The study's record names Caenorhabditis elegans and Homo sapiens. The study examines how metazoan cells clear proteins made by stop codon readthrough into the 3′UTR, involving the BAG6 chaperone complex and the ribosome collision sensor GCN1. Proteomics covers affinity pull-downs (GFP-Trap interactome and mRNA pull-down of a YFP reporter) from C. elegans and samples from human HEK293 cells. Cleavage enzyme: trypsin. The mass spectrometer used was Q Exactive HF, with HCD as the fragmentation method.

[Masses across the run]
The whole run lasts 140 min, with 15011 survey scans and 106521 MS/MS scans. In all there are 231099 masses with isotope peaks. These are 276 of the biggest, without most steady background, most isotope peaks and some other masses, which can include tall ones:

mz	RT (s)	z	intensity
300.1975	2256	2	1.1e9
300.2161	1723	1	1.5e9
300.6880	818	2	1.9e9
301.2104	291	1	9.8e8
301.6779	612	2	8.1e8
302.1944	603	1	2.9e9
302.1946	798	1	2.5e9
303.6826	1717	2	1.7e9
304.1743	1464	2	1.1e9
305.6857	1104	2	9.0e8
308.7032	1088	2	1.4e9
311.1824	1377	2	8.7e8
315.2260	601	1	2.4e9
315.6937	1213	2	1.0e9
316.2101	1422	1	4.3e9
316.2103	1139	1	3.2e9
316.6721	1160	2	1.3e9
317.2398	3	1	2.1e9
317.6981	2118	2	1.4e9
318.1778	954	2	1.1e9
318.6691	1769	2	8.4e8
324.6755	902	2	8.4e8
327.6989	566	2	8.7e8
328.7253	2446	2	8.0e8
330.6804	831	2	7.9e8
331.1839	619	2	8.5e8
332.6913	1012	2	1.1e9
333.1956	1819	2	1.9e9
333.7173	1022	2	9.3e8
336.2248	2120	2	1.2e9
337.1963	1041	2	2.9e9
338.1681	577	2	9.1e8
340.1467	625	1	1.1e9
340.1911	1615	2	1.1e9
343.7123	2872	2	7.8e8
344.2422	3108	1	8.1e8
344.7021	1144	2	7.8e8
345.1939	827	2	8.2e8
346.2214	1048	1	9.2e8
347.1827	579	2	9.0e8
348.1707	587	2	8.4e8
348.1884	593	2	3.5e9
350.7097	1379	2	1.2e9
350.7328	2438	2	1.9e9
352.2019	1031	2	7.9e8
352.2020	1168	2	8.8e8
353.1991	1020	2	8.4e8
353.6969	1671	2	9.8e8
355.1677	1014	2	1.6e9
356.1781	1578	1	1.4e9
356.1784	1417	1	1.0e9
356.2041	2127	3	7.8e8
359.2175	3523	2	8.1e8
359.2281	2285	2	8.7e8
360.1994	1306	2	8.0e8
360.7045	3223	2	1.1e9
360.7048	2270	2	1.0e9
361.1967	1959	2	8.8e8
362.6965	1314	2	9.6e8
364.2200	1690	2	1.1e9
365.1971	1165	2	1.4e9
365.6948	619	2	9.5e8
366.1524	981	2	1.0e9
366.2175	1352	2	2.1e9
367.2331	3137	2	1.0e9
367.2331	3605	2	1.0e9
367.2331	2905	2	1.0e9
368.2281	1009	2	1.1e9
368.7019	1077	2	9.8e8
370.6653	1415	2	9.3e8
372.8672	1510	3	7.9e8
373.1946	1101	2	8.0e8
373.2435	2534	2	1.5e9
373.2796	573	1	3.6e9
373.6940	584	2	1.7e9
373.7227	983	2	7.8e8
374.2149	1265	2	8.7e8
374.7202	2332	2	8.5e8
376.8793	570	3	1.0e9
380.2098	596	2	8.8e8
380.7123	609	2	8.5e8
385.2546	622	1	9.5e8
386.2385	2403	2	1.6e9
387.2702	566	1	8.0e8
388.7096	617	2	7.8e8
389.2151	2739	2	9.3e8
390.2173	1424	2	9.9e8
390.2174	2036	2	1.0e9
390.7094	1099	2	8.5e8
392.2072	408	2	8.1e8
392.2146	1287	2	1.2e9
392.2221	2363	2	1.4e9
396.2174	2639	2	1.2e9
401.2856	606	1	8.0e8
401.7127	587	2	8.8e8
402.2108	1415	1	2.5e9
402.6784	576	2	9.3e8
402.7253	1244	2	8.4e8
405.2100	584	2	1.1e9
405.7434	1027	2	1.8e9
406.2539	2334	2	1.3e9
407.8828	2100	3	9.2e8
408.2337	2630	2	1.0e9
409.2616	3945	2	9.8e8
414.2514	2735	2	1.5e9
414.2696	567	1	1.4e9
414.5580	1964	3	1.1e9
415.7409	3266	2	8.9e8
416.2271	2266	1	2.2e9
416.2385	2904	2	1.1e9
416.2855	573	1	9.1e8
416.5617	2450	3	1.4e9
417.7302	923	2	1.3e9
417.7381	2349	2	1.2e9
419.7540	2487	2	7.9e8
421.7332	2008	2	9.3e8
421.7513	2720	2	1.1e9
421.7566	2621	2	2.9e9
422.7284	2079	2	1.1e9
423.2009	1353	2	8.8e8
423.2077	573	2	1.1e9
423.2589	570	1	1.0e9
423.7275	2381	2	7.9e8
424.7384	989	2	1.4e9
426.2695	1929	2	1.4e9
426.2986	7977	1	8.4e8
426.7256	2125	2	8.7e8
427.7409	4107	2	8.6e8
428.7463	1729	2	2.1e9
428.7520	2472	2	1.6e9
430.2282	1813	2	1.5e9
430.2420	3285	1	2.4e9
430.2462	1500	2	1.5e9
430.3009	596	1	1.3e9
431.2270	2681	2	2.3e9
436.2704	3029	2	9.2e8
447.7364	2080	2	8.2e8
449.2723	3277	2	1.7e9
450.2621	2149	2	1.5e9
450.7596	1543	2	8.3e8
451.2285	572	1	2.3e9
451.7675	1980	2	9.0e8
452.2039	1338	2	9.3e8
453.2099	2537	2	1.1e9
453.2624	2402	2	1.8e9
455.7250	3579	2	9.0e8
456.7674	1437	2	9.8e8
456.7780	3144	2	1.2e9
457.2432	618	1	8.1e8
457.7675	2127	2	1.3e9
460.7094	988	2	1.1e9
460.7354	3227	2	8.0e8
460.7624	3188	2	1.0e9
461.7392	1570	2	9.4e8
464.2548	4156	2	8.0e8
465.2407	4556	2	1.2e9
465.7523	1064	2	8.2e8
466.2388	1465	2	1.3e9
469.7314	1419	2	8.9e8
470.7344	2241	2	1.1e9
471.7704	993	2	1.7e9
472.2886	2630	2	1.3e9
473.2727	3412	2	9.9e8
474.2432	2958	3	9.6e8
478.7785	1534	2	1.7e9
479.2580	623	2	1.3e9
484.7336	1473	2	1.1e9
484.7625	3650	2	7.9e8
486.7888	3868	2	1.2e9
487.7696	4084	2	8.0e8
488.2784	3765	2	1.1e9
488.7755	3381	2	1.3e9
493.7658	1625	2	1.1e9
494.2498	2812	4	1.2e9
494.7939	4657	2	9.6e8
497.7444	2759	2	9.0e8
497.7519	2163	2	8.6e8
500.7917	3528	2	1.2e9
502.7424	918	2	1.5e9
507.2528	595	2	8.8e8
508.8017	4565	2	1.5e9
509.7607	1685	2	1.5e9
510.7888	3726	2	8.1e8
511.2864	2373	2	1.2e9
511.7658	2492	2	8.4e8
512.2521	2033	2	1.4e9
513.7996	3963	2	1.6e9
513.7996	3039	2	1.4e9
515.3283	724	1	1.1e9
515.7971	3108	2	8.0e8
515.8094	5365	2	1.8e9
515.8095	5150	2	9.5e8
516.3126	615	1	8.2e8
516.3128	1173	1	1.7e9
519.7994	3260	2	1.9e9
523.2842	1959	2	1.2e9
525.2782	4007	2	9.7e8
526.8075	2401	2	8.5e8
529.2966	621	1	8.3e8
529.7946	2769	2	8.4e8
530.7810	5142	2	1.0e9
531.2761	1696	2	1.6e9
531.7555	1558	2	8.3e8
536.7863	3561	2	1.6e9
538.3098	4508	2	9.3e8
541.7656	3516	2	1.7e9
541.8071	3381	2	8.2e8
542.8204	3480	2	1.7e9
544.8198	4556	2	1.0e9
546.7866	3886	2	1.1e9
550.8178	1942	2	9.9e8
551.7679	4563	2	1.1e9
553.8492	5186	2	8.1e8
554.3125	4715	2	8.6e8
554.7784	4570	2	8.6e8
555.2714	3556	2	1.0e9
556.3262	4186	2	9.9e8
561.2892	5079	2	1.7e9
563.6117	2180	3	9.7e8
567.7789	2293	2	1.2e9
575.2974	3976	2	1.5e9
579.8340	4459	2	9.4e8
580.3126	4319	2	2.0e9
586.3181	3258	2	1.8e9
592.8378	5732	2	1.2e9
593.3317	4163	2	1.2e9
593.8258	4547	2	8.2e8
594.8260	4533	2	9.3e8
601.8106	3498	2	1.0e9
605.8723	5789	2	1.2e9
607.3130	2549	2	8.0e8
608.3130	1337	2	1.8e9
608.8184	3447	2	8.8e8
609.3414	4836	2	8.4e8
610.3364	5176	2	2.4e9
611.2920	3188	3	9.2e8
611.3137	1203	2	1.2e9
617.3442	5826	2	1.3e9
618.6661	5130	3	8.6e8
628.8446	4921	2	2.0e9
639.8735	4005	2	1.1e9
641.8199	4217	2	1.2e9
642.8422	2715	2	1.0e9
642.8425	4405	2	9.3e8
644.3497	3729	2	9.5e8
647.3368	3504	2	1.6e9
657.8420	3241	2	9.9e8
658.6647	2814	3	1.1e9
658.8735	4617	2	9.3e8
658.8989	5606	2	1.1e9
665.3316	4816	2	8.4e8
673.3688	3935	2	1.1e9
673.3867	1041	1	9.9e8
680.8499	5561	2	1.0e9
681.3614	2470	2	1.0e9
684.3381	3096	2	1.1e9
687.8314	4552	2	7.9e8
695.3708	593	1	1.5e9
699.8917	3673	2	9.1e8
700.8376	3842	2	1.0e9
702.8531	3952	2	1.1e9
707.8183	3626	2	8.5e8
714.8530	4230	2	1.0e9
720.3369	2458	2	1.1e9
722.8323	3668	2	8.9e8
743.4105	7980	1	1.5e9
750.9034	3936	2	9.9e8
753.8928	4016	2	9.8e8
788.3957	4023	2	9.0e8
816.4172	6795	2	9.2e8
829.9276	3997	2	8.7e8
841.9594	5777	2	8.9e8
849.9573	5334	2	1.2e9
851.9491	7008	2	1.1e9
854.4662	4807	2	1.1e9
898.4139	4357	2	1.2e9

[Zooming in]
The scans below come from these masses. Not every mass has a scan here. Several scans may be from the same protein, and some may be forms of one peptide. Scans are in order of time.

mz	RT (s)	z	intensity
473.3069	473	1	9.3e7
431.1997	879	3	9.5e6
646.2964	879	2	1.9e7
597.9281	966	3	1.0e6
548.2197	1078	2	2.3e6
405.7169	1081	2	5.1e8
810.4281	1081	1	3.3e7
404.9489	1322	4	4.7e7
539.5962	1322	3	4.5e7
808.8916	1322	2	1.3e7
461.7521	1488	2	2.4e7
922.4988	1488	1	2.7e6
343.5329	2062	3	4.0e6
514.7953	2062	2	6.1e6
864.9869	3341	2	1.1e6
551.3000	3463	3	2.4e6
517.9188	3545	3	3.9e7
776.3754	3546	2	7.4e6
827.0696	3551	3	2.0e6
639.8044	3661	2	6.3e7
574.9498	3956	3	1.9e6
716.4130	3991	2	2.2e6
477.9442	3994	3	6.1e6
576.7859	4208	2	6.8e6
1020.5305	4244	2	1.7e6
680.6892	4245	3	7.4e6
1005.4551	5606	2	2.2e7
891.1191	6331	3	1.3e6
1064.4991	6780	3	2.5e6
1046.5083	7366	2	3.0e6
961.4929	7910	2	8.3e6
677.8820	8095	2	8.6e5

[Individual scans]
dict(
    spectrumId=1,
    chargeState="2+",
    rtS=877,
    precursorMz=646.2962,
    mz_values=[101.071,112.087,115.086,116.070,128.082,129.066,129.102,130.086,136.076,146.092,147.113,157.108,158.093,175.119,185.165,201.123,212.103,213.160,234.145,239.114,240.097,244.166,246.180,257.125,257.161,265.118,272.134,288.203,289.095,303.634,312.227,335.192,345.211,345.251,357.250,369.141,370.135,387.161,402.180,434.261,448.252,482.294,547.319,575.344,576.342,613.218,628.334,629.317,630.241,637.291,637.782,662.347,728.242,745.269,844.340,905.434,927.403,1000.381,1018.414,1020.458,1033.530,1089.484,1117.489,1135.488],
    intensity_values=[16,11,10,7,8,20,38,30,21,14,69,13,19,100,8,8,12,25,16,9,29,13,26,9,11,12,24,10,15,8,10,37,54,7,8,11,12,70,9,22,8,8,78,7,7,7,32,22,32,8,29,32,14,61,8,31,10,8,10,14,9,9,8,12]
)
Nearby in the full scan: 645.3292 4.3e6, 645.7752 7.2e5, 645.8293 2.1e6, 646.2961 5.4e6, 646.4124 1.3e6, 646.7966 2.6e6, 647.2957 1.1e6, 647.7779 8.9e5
Peak labels: 175.12 y1 +R; 448.25 y4 +SSV; 547.32 y5 +V; 662.35 y6 +D; 905.43 y8 +QD; 1020.46 y9 +D; 1135.49 y10 +D; 272.13 b2 +RD; 387.16 b3 +D; 630.24 b5 +QD; 745.27 b6 +D; 844.34 b7 +V; 1018.41 b9 +SS; 1117.49 b10 +V; 157.11 y1-H2O; 158.09 y1-NH3; 257.16 y2-NH3; 370.14 b3-NH3; 613.22 b5-NH3; 728.24 b6-NH3; 1000.38 b9-H2O; 1089.48 a10; 637.29 precursor-H2O^2+; 637.78 precursor-NH3^2+; 101.07 immonium Q; 112.09 immonium R-NH3
Likeliest peptide: RDDQDDVSSVR
Match confidence: almost certain
Source protein: La-related protein 1B (LARP1B, Q659C4, Homo sapiens)

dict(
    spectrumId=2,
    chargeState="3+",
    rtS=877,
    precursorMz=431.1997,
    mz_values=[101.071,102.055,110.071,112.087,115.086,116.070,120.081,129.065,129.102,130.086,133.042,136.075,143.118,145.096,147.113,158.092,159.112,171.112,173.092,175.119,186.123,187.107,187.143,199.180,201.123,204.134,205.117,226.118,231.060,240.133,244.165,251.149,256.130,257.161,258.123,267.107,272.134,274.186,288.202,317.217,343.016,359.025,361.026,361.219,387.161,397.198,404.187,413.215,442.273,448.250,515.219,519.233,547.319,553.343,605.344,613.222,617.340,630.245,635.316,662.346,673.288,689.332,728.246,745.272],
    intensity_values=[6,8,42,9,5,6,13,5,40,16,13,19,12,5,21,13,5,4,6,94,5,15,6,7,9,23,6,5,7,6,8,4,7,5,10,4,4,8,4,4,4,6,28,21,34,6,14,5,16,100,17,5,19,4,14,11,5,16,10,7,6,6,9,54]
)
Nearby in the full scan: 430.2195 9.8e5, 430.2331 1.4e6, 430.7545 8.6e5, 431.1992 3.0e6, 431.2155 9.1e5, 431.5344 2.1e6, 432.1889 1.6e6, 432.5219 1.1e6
The same neutral mass as scan 1, at another charge and at about the same time. The peaks in common include scan 1's b2, b3, b5, b6, y1, y4, y5 and y6.
Peak labels: 175.12 y1 +R; 274.19 y2 +V; 361.22 y3 +S; 448.25 y4 +S; 547.32 y5 +V; 662.35 y6 +D; 272.13 b2 +RD; 387.16 b3 +D; 515.22 b4 +Q; 630.25 b5 +D; 745.27 b6 +D; 158.09 y1-NH3; 257.16 y2-NH3; 613.22 b5-NH3; 728.25 b6-NH3; 159.11 VS-CO internal; 187.11 VS internal; 231.06 DD internal; 101.07 immonium Q; 112.09 immonium R-NH3
Likeliest peptide: RDDQDDVSSVR
Match confidence: almost certain
Source protein: La-related protein 1B (LARP1B, Q659C4, Homo sapiens)

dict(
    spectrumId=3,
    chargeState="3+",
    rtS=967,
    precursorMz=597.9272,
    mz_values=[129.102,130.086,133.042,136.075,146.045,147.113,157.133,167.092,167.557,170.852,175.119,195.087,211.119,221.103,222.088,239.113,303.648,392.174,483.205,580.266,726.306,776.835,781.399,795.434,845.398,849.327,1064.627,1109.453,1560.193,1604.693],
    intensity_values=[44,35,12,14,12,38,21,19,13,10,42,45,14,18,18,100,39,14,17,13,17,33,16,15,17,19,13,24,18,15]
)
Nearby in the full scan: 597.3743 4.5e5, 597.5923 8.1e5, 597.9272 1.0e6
Peak labels: 175.12 y1 +R; 392.17 y3 +C(cam)G; 849.33 y7; 1109.45 y9 +PY; 726.31 y12^2+ +GER; 776.84 y13^2+ +T; 239.11 b2 +TH; 221.10 b2-H2O; 211.12 a2; 133.04 immonium C(cam); 136.08 immonium Y
Likeliest peptide: THTGERPYPC(cam)AEC(cam)GR with an M+1 precursor
Match confidence: more likely than not
Other contenders: THTGEKPYAC(cam)SHC(cam)DK with an M+1 precursor [less likely]
Another sequence also explains some of the peaks.
Source protein: Zinc finger protein 771 (ZNF771, Q7L3S4, Homo sapiens), if the peptide is right

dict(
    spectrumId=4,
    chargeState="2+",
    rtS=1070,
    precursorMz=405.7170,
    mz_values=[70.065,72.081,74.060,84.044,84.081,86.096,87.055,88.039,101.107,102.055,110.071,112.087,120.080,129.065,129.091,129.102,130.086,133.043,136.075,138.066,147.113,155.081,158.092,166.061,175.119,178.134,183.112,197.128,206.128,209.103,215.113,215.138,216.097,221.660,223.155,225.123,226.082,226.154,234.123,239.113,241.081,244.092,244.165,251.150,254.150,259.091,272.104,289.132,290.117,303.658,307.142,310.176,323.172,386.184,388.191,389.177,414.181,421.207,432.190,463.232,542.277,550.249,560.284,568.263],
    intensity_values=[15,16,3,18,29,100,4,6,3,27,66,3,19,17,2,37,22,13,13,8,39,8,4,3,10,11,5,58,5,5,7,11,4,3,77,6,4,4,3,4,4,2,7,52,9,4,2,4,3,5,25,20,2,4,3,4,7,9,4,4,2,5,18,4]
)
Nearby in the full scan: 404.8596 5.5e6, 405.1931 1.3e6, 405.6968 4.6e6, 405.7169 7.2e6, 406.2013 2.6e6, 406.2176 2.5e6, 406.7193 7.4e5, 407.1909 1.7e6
Peak labels: 147.11 y1 +K; 307.14 y2 +C(cam); 463.23 y4 +GV; 560.28 y5 +P; 251.15 b2 +HL; 129.10 y1-H2O; 130.09 y1-NH3; 289.13 y2-H2O; 290.12 y2-NH3; 223.16 a2; 155.08 PG internal; 254.15 PGV internal; 414.18 PGVC(cam) internal; 70.07 immonium P; 72.08 immonium V; 84.08 immonium K-NH3; 86.10 immonium L/I; 101.11 immonium K; 110.07 immonium H; 133.04 immonium C(cam)
Likeliest peptide: HLPGVC(cam)K
Match confidence: highly likely
Source protein: Serine/threonine-protein phosphatase PGAM5, mitochondrial (PGAM5, Q96HS1, Homo sapiens)

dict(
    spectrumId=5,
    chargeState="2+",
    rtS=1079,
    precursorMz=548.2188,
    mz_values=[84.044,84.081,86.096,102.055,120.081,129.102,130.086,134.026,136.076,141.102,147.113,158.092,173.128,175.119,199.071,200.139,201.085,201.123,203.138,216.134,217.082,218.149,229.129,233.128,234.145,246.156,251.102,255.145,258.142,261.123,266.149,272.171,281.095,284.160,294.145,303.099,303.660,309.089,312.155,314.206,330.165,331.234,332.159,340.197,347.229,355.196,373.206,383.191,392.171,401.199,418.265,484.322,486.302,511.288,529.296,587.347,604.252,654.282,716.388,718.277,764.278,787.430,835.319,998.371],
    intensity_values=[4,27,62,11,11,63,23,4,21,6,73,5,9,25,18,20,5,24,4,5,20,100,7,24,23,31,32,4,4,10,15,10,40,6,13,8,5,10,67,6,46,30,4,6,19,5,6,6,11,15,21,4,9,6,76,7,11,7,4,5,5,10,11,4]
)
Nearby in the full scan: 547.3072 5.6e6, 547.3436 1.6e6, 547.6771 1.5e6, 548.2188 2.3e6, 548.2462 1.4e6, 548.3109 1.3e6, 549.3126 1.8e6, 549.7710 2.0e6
Peak labels: 175.12 y1 +R; 392.17 y3 +C(cam)G; 604.25 y5 +PD; 764.28 y6 +C(cam); 835.32 y7 +A; 998.37 y8 +Y; 261.12 b2 +PY; 332.16 b3 +A; 158.09 y1-NH3; 233.13 a2; 136.08 immonium Y
Likeliest peptide: PYAC(cam)PDC(cam)GR
Match confidence: highly likely
Source protein: Zinc finger protein 771 (ZNF771, Q7L3S4, Homo sapiens)

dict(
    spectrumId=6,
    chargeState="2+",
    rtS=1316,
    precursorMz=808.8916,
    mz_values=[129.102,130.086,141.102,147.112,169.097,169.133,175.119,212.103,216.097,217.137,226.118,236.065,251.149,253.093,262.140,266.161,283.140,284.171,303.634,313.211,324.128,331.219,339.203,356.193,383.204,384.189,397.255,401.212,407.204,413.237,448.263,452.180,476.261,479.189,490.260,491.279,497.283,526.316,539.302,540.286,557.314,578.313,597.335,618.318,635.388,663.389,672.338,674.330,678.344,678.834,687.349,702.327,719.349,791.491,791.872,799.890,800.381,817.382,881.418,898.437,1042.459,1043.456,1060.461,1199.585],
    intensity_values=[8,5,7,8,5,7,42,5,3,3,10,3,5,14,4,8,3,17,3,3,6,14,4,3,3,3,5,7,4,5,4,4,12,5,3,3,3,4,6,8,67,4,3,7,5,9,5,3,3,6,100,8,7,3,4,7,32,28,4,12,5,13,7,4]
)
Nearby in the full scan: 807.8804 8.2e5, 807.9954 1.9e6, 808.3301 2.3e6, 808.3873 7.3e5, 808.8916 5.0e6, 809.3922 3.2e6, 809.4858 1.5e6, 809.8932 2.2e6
Peak labels: 175.12 y1 +R; 331.22 y2 +R; 557.31 y4 +PE; 672.34 y5 +D; 898.44 y7 +PE; 687.35 y11^2+; 719.35 b6; 1060.46 b9 +PED; 313.21 y2-H2O; 539.30 y4-H2O; 540.29 y4-NH3; 881.42 y7-NH3; 678.34 y11-H2O^2+; 678.83 y11-NH3^2+; 452.18 b4-NH3; 1042.46 b9-H2O; 216.10 a2; 799.89 precursor-H2O^2+; 800.38 precursor-NH3^2+; 226.12 PQ internal; 251.15 LH internal; 339.20 PQL internal; 383.20 PER internal; 476.26 PQLH internal; 479.19 HPED internal
Likeliest peptide: QDPQLHPEDPERR
Match confidence: almost certain
Source protein: Large ribosomal subunit protein bL28m (MRPL28, Q13084, Homo sapiens)

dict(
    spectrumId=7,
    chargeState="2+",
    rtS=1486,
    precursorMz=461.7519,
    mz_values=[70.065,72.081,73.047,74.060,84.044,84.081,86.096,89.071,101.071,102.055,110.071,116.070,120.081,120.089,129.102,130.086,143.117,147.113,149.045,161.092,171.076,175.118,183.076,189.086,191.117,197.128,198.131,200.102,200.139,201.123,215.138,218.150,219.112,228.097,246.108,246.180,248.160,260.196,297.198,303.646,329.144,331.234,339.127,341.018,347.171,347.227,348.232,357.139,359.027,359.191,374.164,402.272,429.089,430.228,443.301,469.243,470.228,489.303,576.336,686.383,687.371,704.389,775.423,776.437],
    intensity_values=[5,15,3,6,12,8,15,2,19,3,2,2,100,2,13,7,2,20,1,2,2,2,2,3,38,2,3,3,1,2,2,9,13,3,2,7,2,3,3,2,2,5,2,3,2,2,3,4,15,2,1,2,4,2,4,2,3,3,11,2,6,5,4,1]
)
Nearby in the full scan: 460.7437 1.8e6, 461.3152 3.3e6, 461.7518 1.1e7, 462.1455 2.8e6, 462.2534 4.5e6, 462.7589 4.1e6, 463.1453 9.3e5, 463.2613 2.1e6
Peak labels: 147.11 y1 +K; 218.15 y2 +A; 331.23 y3 +L; 402.27 y4 +A; 489.30 y5 +S; 576.34 y6 +S; 704.39 y7 +Q; 775.42 y8 +A; 219.11 b2 +FA; 347.17 b3 +Q; 129.10 y1-H2O; 130.09 y1-NH3; 200.14 y2-H2O; 201.12 y2-NH3; 686.38 y7-H2O; 687.37 y7-NH3; 191.12 a2; 200.10 AQ internal; 228.10 SSA-H2O internal; 246.11 SSA internal; 359.19 SSAL internal; 374.16 AQSS internal; 84.04 immonium Q-NH3; 84.08 immonium K-NH3; 86.10 immonium L/I; 101.07 immonium Q; 120.08 immonium F
Likeliest peptide: FAQSSALAK
Match confidence: almost certain
Source protein: Zinc finger protein 771 (ZNF771, Q7L3S4, Homo sapiens)

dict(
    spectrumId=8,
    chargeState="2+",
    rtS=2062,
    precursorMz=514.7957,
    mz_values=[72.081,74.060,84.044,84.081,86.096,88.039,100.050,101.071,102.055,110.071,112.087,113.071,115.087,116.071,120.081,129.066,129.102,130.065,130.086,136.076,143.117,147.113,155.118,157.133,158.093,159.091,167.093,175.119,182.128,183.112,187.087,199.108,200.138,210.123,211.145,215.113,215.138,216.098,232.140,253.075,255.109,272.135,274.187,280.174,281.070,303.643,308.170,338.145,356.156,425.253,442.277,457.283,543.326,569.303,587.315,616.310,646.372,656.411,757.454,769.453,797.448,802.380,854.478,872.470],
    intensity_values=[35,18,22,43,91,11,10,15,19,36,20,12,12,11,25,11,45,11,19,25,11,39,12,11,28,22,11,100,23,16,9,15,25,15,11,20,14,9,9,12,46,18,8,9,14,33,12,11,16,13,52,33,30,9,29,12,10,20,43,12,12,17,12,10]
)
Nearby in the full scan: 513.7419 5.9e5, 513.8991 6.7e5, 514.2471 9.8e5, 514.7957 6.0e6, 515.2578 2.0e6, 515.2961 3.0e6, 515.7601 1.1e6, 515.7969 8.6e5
Peak labels: 175.12 y1 +R; 232.14 y2 +G; 442.28 y4 +PL; 543.33 y5 +T; 656.41 y6 +L; 757.45 y7 +T; 457.28 y8^2+ +R; 272.14 b2 +DR; 587.32 b5 +TLT; 797.45 b7 +PL; 854.48 b8 +G; 158.09 y1-NH3; 215.11 y2-NH3; 425.25 y4-NH3; 255.11 b2-NH3; 356.16 b3-NH3; 569.30 b5-H2O; 88.04 a1; 769.45 a7; 199.11 TP internal; 211.15 PL internal; 215.14 TL internal; 74.06 immonium T; 86.10 immonium L/I; 112.09 immonium R-NH3
Likeliest peptide: DRTLTPLGR
Match confidence: almost certain
Source protein: Serine/threonine-protein phosphatase PGAM5, mitochondrial (PGAM5, Q96HS1, Homo sapiens)

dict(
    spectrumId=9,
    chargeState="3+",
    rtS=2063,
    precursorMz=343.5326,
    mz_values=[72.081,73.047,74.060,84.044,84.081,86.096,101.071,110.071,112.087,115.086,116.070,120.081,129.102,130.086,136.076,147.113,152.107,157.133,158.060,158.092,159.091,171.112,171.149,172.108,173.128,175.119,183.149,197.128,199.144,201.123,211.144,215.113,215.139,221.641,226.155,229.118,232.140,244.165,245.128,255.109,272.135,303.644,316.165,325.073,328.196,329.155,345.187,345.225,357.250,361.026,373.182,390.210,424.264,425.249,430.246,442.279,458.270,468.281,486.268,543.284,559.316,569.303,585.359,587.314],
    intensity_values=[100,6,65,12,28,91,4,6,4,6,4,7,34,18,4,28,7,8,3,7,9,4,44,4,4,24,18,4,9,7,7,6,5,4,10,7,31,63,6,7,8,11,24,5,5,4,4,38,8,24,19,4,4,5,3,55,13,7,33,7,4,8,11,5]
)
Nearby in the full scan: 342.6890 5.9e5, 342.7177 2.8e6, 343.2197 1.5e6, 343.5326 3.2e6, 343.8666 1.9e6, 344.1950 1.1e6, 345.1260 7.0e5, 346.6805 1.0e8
Same neutral mass as scan 8, at another charge and at about the same time. Recurring here: scan 8's b2, b5, y1, y2 and y4.
Peak labels: 175.12 y1 +R; 232.14 y2 +G; 345.23 y3 +L; 442.28 y4 +P; 221.64 y4^2+; 272.14 b2 +DR; 373.18 b3 +T; 486.27 b4 +L; 587.31 b5 +T; 158.09 y1-NH3; 215.11 y2-NH3; 328.20 y3-NH3; 424.26 y4-H2O; 425.25 y4-NH3; 255.11 b2-NH3; 569.30 b5-H2O; 345.19 a3; 458.27 a4; 559.32 a5; 74.06 immonium T; 86.10 immonium L/I; 112.09 immonium R-NH3
Likeliest peptide: DRTLTPLGR
Match confidence: almost certain
Source protein: Serine/threonine-protein phosphatase PGAM5, mitochondrial (PGAM5, Q96HS1, Homo sapiens)

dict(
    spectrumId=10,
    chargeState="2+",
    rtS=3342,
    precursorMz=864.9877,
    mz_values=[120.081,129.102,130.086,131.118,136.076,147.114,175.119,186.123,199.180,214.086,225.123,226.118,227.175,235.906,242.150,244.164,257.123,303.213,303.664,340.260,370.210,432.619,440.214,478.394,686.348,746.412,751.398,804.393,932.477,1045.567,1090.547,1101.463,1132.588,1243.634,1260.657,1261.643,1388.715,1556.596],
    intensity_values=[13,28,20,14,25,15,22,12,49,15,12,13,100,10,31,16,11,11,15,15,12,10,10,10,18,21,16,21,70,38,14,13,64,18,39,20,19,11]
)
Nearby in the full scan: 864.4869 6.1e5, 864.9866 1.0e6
Peak labels: 147.11 y1 +K; 303.21 y2 +R; 746.41 y6; 932.48 y8 +GE; 1045.57 y9 +I; 1132.59 y10 +S; 1260.66 y11 +Q; 1388.72 y12 +Q; 751.40 y13^2+ +L; 227.18 b2 +LL; 340.26 b3 +L; 129.10 y1-H2O; 130.09 y1-NH3; 1243.63 y11-NH3; 686.35 y12-NH3^2+; 199.18 a2; 242.15 LQ internal; 257.12 QQ internal; 370.21 LQQ internal
Likeliest peptide: LLLQQSIGETNVERK with an M+1 precursor
Match confidence: almost certain
Source protein: Zinc finger CCHC domain-containing protein 10 (ZCCHC10, Q8TBK6, Homo sapiens)

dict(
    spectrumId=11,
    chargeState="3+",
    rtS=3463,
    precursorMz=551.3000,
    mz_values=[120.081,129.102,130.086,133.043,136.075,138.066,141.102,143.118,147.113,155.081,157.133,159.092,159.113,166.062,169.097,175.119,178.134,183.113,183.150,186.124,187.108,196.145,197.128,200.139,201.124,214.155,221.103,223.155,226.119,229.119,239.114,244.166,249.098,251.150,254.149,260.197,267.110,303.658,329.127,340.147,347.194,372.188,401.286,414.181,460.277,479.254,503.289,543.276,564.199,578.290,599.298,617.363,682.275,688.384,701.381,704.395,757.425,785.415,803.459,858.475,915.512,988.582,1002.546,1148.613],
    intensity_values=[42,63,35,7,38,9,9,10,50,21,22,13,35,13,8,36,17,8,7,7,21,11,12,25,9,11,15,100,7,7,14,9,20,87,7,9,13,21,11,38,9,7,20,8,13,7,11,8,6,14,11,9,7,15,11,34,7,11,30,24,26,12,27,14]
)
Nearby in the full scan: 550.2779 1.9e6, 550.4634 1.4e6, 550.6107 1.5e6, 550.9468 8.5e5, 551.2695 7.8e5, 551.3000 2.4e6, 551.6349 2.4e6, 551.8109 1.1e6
Compared with scan 4, the neutral mass is about 841.46 Da heavier. Recurring here: scan 4's b2. Moved by the same mass: scan 4's y1 to 988.58 (y8 here), y2 to 1148.61 (y9 here).
Peak labels: 175.12 y1 +R; 401.29 y3 +LL; 617.36 y5 +TD; 704.40 y6 +S; 803.46 y7 +V; 988.58 y8 +K(cam); 1148.61 y9 +C(cam); 701.38 y12^2+ +PGV; 251.15 b2 +HL; 223.16 a2; 254.15 PGV internal; 414.18 PGVC(cam) internal; 599.30 PGVC(cam)K(cam) internal; 133.04 immonium C(cam)
Likeliest peptide: HLPGVC(cam)K(cam)VSTDLLR
Match confidence: highly likely
Source protein: Serine/threonine-protein phosphatase PGAM5, mitochondrial (PGAM5, Q96HS1, Homo sapiens)

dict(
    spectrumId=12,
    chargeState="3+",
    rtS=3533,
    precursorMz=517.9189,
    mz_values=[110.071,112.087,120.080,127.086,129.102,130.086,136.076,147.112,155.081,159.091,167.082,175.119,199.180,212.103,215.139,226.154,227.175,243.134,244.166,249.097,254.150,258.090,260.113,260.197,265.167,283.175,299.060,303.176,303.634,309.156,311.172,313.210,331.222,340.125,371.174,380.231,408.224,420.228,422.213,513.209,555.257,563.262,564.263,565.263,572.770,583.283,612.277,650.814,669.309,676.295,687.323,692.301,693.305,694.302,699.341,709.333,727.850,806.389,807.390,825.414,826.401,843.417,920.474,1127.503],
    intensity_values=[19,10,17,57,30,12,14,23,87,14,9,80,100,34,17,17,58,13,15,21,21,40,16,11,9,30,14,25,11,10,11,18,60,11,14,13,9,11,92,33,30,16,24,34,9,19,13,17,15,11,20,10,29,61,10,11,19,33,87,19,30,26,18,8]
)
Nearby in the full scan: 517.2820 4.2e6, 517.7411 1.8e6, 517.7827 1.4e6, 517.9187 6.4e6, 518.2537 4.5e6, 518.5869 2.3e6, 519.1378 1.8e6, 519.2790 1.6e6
Peak labels: 175.12 y1 +R; 331.22 y2 +R; 843.42 y6; 422.21 y6^2+; 572.77 y8^2+ +WD; 650.81 y10^2+ +GV; 699.34 y11^2+ +P; 727.85 y12^2+ +G; 155.08 b2 +PG; 309.16 b4 +PG; 408.22 b5 +V; 709.33 b7 +WD; 806.39 b8 +P; 313.21 y2-H2O; 825.41 y6-H2O; 826.40 y6-NH3; 1127.50 y8-NH3; 564.26 y8-NH3^2+; 127.09 a2; 380.23 a5; 212.10 GPG internal; 254.15 PGV internal; 311.17 GPGV internal; 513.21 WDPN internal; 555.26 PGVWD internal; 669.31 PNWDR internal; 112.09 immonium R-NH3; 159.09 immonium W
Likeliest peptide: PGPGVWDPNWDRR
Match confidence: almost certain
Source protein: Serine/threonine-protein phosphatase PGAM5, mitochondrial (PGAM5, Q96HS1, Homo sapiens)

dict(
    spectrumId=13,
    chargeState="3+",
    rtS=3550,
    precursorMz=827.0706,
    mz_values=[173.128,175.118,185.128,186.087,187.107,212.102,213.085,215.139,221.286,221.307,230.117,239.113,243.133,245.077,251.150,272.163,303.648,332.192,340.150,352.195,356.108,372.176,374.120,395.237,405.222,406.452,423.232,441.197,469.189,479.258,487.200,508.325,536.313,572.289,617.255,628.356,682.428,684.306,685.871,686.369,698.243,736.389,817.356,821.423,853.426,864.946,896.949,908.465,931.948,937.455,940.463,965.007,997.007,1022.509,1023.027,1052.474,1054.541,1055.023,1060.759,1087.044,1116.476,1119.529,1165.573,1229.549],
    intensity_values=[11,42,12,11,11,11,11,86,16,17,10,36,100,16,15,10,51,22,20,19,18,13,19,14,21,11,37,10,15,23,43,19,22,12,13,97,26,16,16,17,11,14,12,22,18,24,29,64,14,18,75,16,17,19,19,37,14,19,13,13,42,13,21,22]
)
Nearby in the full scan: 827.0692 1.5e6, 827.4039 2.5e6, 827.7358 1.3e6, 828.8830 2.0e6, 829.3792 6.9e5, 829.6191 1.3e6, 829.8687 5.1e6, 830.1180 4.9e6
Peak labels: 175.12 y1 +R; 682.43 y6; 628.36 y12^2+; 685.87 y13^2+ +N(deam); 736.39 y14^2+ +T; 853.43 y16^2+ +SM(ox); 896.95 y17^2+ +S; 940.46 y18^2+ +S; 997.01 y19^2+ +I; 243.13 b2 +LE; 372.18 b3 +E; 487.20 b4 +D; 864.95 y17-CH4SO^2+; 908.47 y18-CH4SO^2+; 931.95 y18-NH3^2+; 965.01 y19-CH4SO^2+; 469.19 b4-H2O; 215.14 a2; 356.11 EED-H2O internal; 374.12 EED internal; 686.37 y13^2+ iso1
Likeliest peptide: LEEDISSSM(ox)TN(deam)STAASRPPVTLR
Match confidence: almost certain
Source protein: Poly(rC)-binding protein 2 (PCBP2, Q15366, Homo sapiens)

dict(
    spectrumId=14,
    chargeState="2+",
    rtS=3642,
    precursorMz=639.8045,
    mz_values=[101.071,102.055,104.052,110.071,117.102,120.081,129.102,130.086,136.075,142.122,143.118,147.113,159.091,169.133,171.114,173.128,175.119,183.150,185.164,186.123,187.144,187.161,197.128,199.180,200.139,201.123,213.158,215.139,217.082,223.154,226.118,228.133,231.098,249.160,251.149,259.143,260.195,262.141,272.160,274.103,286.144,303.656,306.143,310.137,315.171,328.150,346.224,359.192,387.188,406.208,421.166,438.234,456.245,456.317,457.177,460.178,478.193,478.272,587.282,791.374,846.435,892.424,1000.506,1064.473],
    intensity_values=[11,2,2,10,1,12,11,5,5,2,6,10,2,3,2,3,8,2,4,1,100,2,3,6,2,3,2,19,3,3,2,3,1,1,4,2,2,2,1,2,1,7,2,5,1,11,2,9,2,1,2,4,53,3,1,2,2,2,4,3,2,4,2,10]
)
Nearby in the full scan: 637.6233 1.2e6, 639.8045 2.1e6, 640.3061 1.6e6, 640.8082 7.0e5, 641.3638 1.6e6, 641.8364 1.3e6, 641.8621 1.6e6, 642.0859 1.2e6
Peak labels: 147.11 y1 +K; 262.14 y2 +D; 359.19 y3 +P; 456.25 y4 +P; 587.28 y5 +M; 791.37 y7 +GF; 892.42 y8 +T; 1064.47 y10 +GD; 215.14 b2 +TL; 272.16 b3 +G; 387.19 b4 +D; 129.10 y1-H2O; 130.09 y1-NH3; 438.23 y4-H2O; 197.13 b2-H2O; 187.14 a2; 143.12 LG-CO internal; 171.11 LG internal; 217.08 DT internal; 274.10 GDT internal; 306.14 TGF internal; 310.14 PPD internal; 104.05 immonium M; 120.08 immonium F
Likeliest peptide: TLGDTGFMPPDK
Match confidence: almost certain
Source protein: Serine/threonine-protein phosphatase PGAM5, mitochondrial (PGAM5, Q96HS1, Homo sapiens)

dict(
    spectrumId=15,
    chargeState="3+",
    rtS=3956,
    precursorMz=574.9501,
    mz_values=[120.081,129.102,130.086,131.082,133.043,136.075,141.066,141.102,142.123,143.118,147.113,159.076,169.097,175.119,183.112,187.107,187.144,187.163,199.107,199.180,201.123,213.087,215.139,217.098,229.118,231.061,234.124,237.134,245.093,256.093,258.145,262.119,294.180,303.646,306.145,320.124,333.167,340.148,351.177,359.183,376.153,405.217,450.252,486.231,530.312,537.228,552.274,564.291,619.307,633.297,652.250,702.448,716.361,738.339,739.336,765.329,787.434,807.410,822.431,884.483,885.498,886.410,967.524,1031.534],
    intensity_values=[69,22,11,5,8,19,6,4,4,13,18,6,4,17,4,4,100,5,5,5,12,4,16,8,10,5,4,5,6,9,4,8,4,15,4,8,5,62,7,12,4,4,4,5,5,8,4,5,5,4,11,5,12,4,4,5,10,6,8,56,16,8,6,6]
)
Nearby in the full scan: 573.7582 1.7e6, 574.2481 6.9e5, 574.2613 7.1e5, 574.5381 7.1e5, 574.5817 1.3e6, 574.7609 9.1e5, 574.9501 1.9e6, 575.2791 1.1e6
Peak labels: 175.12 y1 +R; 787.43 y6; 884.48 y7 +P; 215.14 b2 +TL; 967.52 y8-CH4SO; 187.14 a2; 306.15 TGF internal; 120.08 immonium F
Likeliest peptide: TLGDTGFM(ox)PPDK(cm)ITR
Match confidence: less likely
Source protein: Serine/threonine-protein phosphatase PGAM5, mitochondrial (PGAM5, Q96HS1, Homo sapiens), if the peptide is right

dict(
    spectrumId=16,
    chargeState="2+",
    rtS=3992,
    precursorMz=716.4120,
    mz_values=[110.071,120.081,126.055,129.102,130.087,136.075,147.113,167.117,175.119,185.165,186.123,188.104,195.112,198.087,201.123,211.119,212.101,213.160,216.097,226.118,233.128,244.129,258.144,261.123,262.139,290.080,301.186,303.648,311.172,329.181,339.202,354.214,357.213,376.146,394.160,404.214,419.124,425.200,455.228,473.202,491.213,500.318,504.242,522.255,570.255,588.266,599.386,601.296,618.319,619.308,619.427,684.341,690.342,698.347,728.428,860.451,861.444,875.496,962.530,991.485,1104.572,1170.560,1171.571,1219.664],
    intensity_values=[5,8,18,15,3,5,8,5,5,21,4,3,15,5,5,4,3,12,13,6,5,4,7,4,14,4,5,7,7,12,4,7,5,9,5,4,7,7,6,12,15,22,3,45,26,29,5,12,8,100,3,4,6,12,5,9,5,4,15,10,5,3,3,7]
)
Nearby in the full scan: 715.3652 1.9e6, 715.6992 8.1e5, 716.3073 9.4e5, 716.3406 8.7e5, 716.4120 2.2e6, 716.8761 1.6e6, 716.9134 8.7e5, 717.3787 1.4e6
Peak labels: 147.11 y1 +K; 500.32 y5; 599.39 y6 +V; 728.43 y7 +E; 875.50 y8 +F; 962.53 y9 +S; 1219.66 y12 +SGI; 213.16 b2 +VL; 357.21 b4 +SG; 129.10 y1-H2O; 130.09 y1-NH3; 339.20 b4-H2O; 185.17 a2; 120.08 immonium F
Likeliest peptide: VLSGISFEVPAGKK
Match confidence: almost certain
Source protein: Iron-sulfur clusters transporter ABCB7, mitochondrial (ABCB7, O75027, Homo sapiens)
Further peaks fit a co-eluting peptide: NTLIMGLGTQGAEK [z=2] - 216.10 b2; 329.18 b3; 404.21 y4; 690.34 y7; 860.45 y9; 991.49 y10; 1104.57 y11

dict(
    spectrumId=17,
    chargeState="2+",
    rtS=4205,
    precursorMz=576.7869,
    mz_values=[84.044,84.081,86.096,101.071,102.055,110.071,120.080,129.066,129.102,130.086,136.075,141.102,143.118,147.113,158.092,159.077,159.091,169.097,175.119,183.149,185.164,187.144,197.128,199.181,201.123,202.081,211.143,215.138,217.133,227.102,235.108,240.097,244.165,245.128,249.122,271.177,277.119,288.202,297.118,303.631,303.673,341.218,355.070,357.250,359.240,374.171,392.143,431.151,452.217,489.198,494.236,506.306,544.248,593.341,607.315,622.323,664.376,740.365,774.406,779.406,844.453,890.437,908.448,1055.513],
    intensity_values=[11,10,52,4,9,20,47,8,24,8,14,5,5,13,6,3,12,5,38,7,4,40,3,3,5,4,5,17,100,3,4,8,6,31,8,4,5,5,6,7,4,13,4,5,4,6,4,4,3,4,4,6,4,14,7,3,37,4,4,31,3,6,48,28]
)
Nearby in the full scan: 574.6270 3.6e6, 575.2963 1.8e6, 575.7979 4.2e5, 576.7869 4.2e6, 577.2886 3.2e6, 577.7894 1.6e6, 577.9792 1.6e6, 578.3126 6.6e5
Peak labels: 175.12 y1 +R; 288.20 y2 +L; 359.24 y3 +A; 506.31 y4 +F; 593.34 y5 +S; 664.38 y6 +A; 779.41 y7 +D; 908.45 y8 +E; 1055.51 y9 +F; 245.13 b2 +PF; 374.17 b3 +E; 489.20 b4 +D; 158.09 y1-NH3; 271.18 y2-NH3; 890.44 y8-H2O; 217.13 a2; 159.08 AS internal; 235.11 SF internal; 249.12 FE-CO internal; 277.12 FE internal; 392.14 FED internal; 84.04 immonium E-H2O; 86.10 immonium L/I; 102.06 immonium E; 120.08 immonium F
Likeliest peptide: PFEDASFALR
Match confidence: almost certain
Source protein: Peptidyl-prolyl cis-trans isomerase NIMA-interacting 1 (PIN1, Q13526, Homo sapiens)

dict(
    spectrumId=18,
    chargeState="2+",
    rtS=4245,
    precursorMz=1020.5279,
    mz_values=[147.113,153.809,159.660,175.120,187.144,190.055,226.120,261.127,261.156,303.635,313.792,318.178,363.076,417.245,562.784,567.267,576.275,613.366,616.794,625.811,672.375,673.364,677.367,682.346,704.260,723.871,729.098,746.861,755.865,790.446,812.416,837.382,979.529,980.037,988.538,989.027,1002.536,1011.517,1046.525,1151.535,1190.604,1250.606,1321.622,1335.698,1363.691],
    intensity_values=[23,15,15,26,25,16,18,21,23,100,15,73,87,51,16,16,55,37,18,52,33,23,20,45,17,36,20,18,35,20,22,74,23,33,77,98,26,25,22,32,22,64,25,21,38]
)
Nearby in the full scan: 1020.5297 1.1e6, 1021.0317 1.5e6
Peak labels: 147.11 y1 +K; 261.16 y2 +N; 318.18 y3 +G; 417.25 y4 +V; 677.37 y6 +M(ox)L; 790.45 y7 +I; 837.38 b7; 1151.54 b10 +SNI; 576.28 b10^2+; 1250.61 b11 +V; 625.81 b11^2+; 1363.69 b12 +I; 682.35 b12^2+; 755.87 b13^2+ +M(ox); 812.42 b14^2+ +L; 613.37 y6-CH4SO; 567.27 b10-H2O^2+; 616.79 b11-H2O^2+; 746.86 b13-H2O^2+; 1335.70 a12; 1011.52 precursor-H2O^2+; 261.13 IM(ox) internal
Likeliest peptide: ELRDHADSNIVIM(ox)LVGNK
Match confidence: almost certain
Source protein: Ras-related protein Rab-11B (RAB11B, Q15907, Homo sapiens) (or a close relative)

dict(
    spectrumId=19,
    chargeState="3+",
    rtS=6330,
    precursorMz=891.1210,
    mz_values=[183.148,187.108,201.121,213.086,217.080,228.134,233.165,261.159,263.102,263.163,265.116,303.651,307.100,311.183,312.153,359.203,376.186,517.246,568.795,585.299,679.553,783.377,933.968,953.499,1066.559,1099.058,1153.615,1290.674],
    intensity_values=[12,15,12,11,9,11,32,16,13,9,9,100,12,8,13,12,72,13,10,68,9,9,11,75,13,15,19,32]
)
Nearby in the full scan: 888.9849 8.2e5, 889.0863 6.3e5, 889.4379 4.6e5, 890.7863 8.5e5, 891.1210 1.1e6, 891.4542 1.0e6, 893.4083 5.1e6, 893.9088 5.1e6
Peak labels: 359.20 y3 +SPR; 585.30 y5 +PE; 953.50 y9; 1153.62 y11 +SL; 1290.67 y12 +H; 933.97 y18^2+; 261.16 b2 +LF; 376.19 b3 +D; 568.80 y11-NH3^2+; 233.17 a2; 187.11 VS internal; 201.12 SL internal; 217.08 SE internal; 263.10 FD internal
Likeliest peptide: LFDVSEITSAAM(ox)VHSLPTAVPESPR with an M+1 precursor
Match confidence: highly likely
Source protein: La-related protein 1B (LARP1B, Q659C4, Homo sapiens)

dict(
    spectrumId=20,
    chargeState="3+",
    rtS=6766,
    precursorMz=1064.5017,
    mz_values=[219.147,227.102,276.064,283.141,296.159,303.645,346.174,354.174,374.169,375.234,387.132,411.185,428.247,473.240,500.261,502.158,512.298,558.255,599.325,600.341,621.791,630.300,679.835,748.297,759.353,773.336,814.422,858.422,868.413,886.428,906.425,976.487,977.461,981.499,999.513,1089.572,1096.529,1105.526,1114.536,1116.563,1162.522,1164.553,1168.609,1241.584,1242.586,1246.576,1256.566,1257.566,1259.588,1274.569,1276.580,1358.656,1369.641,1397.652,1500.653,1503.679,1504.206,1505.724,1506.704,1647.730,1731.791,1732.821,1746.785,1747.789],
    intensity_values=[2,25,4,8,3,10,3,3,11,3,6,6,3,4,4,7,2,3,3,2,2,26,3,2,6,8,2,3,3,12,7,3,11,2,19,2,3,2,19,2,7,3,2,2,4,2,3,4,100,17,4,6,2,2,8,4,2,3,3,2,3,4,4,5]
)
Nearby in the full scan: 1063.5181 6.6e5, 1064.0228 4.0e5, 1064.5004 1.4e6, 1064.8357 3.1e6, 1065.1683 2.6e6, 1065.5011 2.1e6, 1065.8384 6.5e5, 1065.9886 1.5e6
Peak labels: 375.23 y3 +TVR; 512.30 y4 +H; 599.33 y5 +S; 759.35 y6 +C(cam); 906.43 y7 +F; 977.46 y8 +A; 1105.53 y9 +Q; 1162.52 y10 +G; 1259.59 y11 +P; 630.30 y11^2+; 1358.66 y12 +V; 679.84 y12^2+; 1505.72 y13 +F; 1241.58 y11-H2O; 1242.59 y11-NH3; 621.79 y11-NH3^2+; 1397.65 y24-NH3^2+; 1500.65 b27-NH3^2+; 227.10 PE internal; 276.06 DC(cam) internal; 283.14 PGQ internal; 296.16 PPT internal; 354.17 PGQA internal; 374.17 PEF internal; 387.13 C(cam)PE internal; 411.19 PPTD internal; 473.24 PEFV internal; 502.16 DC(cam)PE internal; 558.26 PPTDF internal
Likeliest peptide: SVPPTDFSQLIDC(cam)PEFVPGQAFC(cam)SHTVR
Match confidence: highly likely
Source protein: a variant or close relative of La-related protein 1B (LARP1B, Q659C4, Homo sapiens)

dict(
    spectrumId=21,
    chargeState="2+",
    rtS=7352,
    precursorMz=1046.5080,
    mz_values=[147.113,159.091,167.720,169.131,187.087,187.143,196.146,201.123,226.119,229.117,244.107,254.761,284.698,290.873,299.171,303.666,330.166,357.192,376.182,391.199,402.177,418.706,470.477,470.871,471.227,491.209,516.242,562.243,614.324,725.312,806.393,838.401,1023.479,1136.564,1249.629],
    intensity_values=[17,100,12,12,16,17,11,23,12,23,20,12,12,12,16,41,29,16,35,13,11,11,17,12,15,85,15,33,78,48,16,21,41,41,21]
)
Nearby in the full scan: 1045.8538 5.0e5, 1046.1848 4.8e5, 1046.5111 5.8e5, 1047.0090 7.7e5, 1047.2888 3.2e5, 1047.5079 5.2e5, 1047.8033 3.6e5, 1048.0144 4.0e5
Peak labels: 147.11 y1 +K; 376.18 y3 +ND; 491.21 y4 +N(deam); 562.24 y5 +A; 725.31 y6 +Y; 838.40 y7 +I; 1023.48 y9 +GQ; 1136.56 y10 +L; 1249.63 y11 +I; 357.19 b3 +GLW; 471.23 b5 +GG; 244.11 WG internal; 299.17 LGQ internal; 159.09 immonium W
Likeliest peptide: GLWGGEGWILGQIYAN(deam)NDK
Match confidence: highly likely
Source protein: Large ribosomal subunit protein bL28m (MRPL28, Q13084, Homo sapiens)

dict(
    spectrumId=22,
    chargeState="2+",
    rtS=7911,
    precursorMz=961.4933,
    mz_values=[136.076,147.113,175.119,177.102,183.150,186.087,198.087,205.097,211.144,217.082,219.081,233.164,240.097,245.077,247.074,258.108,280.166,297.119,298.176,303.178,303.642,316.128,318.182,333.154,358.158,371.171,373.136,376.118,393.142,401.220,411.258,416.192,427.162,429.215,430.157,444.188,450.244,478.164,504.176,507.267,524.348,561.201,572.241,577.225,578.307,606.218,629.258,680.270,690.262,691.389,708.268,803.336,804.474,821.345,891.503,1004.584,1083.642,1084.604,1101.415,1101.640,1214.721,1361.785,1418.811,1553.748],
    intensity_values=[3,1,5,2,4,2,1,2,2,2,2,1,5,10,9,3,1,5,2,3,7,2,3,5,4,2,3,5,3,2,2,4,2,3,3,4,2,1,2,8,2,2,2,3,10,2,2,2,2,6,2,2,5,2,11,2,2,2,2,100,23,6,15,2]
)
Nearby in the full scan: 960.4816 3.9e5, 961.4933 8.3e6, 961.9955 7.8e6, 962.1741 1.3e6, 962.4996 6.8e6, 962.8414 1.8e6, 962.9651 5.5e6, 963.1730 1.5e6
Peak labels: 175.12 y1 +R; 303.18 y2 +Q; 450.24 y3 +F; 507.27 y4 +G; 578.31 y5 +A; 691.39 y6 +I; 804.47 y7 +L; 891.50 y8 +S; 1004.58 y9 +I; 1101.64 y10 +P; 1214.72 y11 +L; 1361.79 y12 +F; 1418.81 y13 +G; 247.07 b2 +MD; 376.12 b3 +E; 504.18 b4 +Q; 561.20 b5 +G; 708.27 b6 +F; 821.35 b7 +L; 1083.64 y10-H2O; 1084.60 y10-NH3; 690.26 b6-H2O; 803.34 b7-H2O; 219.08 a2; 680.27 a6; 177.10 GF-CO internal; 183.15 LP-CO internal; 186.09 QG internal; 205.10 GF internal; 211.14 LP internal; 217.08 DE-CO internal; 240.10 EQ-H2O internal; 245.08 DE internal; 258.11 EQ internal; 280.17 PIS-H2O internal; 298.18 PIS internal; 318.18 GFL internal; 333.15 QGF internal; 373.14 DEQ internal; 411.26 LPIS internal; 430.16 DEQG internal; 524.35 PISLI internal
Likeliest peptide: MDEQGFLPISLIAGFQR
Match confidence: almost certain
Source protein: La-related protein 1B (LARP1B, Q659C4, Homo sapiens)

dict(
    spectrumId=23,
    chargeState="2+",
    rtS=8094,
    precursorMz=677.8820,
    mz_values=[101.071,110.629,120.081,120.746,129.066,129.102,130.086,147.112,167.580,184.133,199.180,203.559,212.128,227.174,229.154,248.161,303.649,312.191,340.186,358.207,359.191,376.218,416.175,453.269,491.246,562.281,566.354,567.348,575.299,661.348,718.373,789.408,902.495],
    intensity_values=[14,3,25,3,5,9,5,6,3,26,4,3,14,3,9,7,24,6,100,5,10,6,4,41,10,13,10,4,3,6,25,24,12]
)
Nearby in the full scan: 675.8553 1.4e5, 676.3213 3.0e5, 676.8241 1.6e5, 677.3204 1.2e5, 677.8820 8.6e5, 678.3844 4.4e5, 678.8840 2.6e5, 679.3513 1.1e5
Peak labels: 789.41 y7; 902.50 y8 +I; 227.17 b2 +LL; 453.27 b4 +EP; 566.35 b5 +I; 199.18 a2; 340.19 LEP internal
Likeliest peptide: LLEPIGETVEVR
Match confidence: highly likely
Source protein: ATP-dependent RNA helicase SUV3 homolog, mitochondrial (C08F8.2, Q17828, Caenorhabditis elegans)

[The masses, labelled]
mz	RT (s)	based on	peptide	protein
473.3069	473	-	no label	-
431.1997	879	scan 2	RDDQDDVSSVR	LARP1B
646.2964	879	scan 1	RDDQDDVSSVR	LARP1B
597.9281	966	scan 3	THTGERPYPC(cam)AEC(cam)GR with an M+1 precursor (uncertain)	ZNF771, if the peptide is right
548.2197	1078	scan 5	PYAC(cam)PDC(cam)GR	ZNF771
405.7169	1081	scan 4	HLPGVC(cam)K	PGAM5
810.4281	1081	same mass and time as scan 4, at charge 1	HLPGVC(cam)K	PGAM5
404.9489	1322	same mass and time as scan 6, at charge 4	QDPQLHPEDPERR	MRPL28
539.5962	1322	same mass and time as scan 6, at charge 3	QDPQLHPEDPERR	MRPL28
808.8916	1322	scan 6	QDPQLHPEDPERR	MRPL28
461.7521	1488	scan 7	FAQSSALAK	ZNF771
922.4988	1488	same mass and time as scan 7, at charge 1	FAQSSALAK	ZNF771
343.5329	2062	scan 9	DRTLTPLGR	PGAM5
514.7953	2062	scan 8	DRTLTPLGR	PGAM5
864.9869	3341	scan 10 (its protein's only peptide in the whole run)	LLLQQSIGETNVERK with an M+1 precursor	ZCCHC10 (rests on one peptide)
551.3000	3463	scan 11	HLPGVC(cam)K(cam)VSTDLLR	PGAM5
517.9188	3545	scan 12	PGPGVWDPNWDRR	PGAM5
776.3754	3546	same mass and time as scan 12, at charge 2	PGPGVWDPNWDRR	PGAM5
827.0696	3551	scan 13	LEEDISSSM(ox)TN(deam)STAASRPPVTLR	PCBP2
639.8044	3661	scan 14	TLGDTGFMPPDK	PGAM5
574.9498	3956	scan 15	TLGDTGFM(ox)PPDK(cm)ITR (only a guess)	PGAM5, if the peptide is right
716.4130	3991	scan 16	VLSGISFEVPAGKK	ABCB7
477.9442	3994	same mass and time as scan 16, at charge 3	VLSGISFEVPAGKK	ABCB7
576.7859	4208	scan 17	PFEDASFALR	PIN1
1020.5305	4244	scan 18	ELRDHADSNIVIM(ox)LVGNK	RAB11B (or a close relative)
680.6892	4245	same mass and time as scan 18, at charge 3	ELRDHADSNIVIM(ox)LVGNK	RAB11B (or a close relative)
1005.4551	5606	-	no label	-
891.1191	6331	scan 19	LFDVSEITSAAM(ox)VHSLPTAVPESPR with an M+1 precursor	LARP1B
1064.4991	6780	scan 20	SVPPTDFSQLIDC(cam)PEFVPGQAFC(cam)SHTVR	a variant or close relative of LARP1B
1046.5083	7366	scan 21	GLWGGEGWILGQIYAN(deam)NDK	MRPL28
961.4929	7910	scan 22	MDEQGFLPISLIAGFQR	LARP1B
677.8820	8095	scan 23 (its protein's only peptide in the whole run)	LLEPIGETVEVR	C08F8.2 (rests on one peptide)

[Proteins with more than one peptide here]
- Scans 1, 2, 19, 20 and 22: 4 peptides of La-related protein 1B (LARP1B, Q659C4, Homo sapiens) or of its close relatives.
- Scans 4, 8, 9, 11, 12 and 14: 5 peptides of Serine/threonine-protein phosphatase PGAM5, mitochondrial (PGAM5, Q96HS1, Homo sapiens). These scans cover residues 53-65, 117-125, 163-176 and 274-285 of its 289 residues. Scan 15 may belong here too.
- Scans 5 and 7: 2 peptides of Zinc finger protein 771 (ZNF771, Q7L3S4, Homo sapiens). These scans cover residues 174-182 and 212-220 of its 317 residues. Scan 3 may belong here too.
- Scans 6 and 21: 2 peptides of Large ribosomal subunit protein bL28m (MRPL28, Q13084, Homo sapiens). These scans cover residues 78-96 and 172-184 of its 256 residues.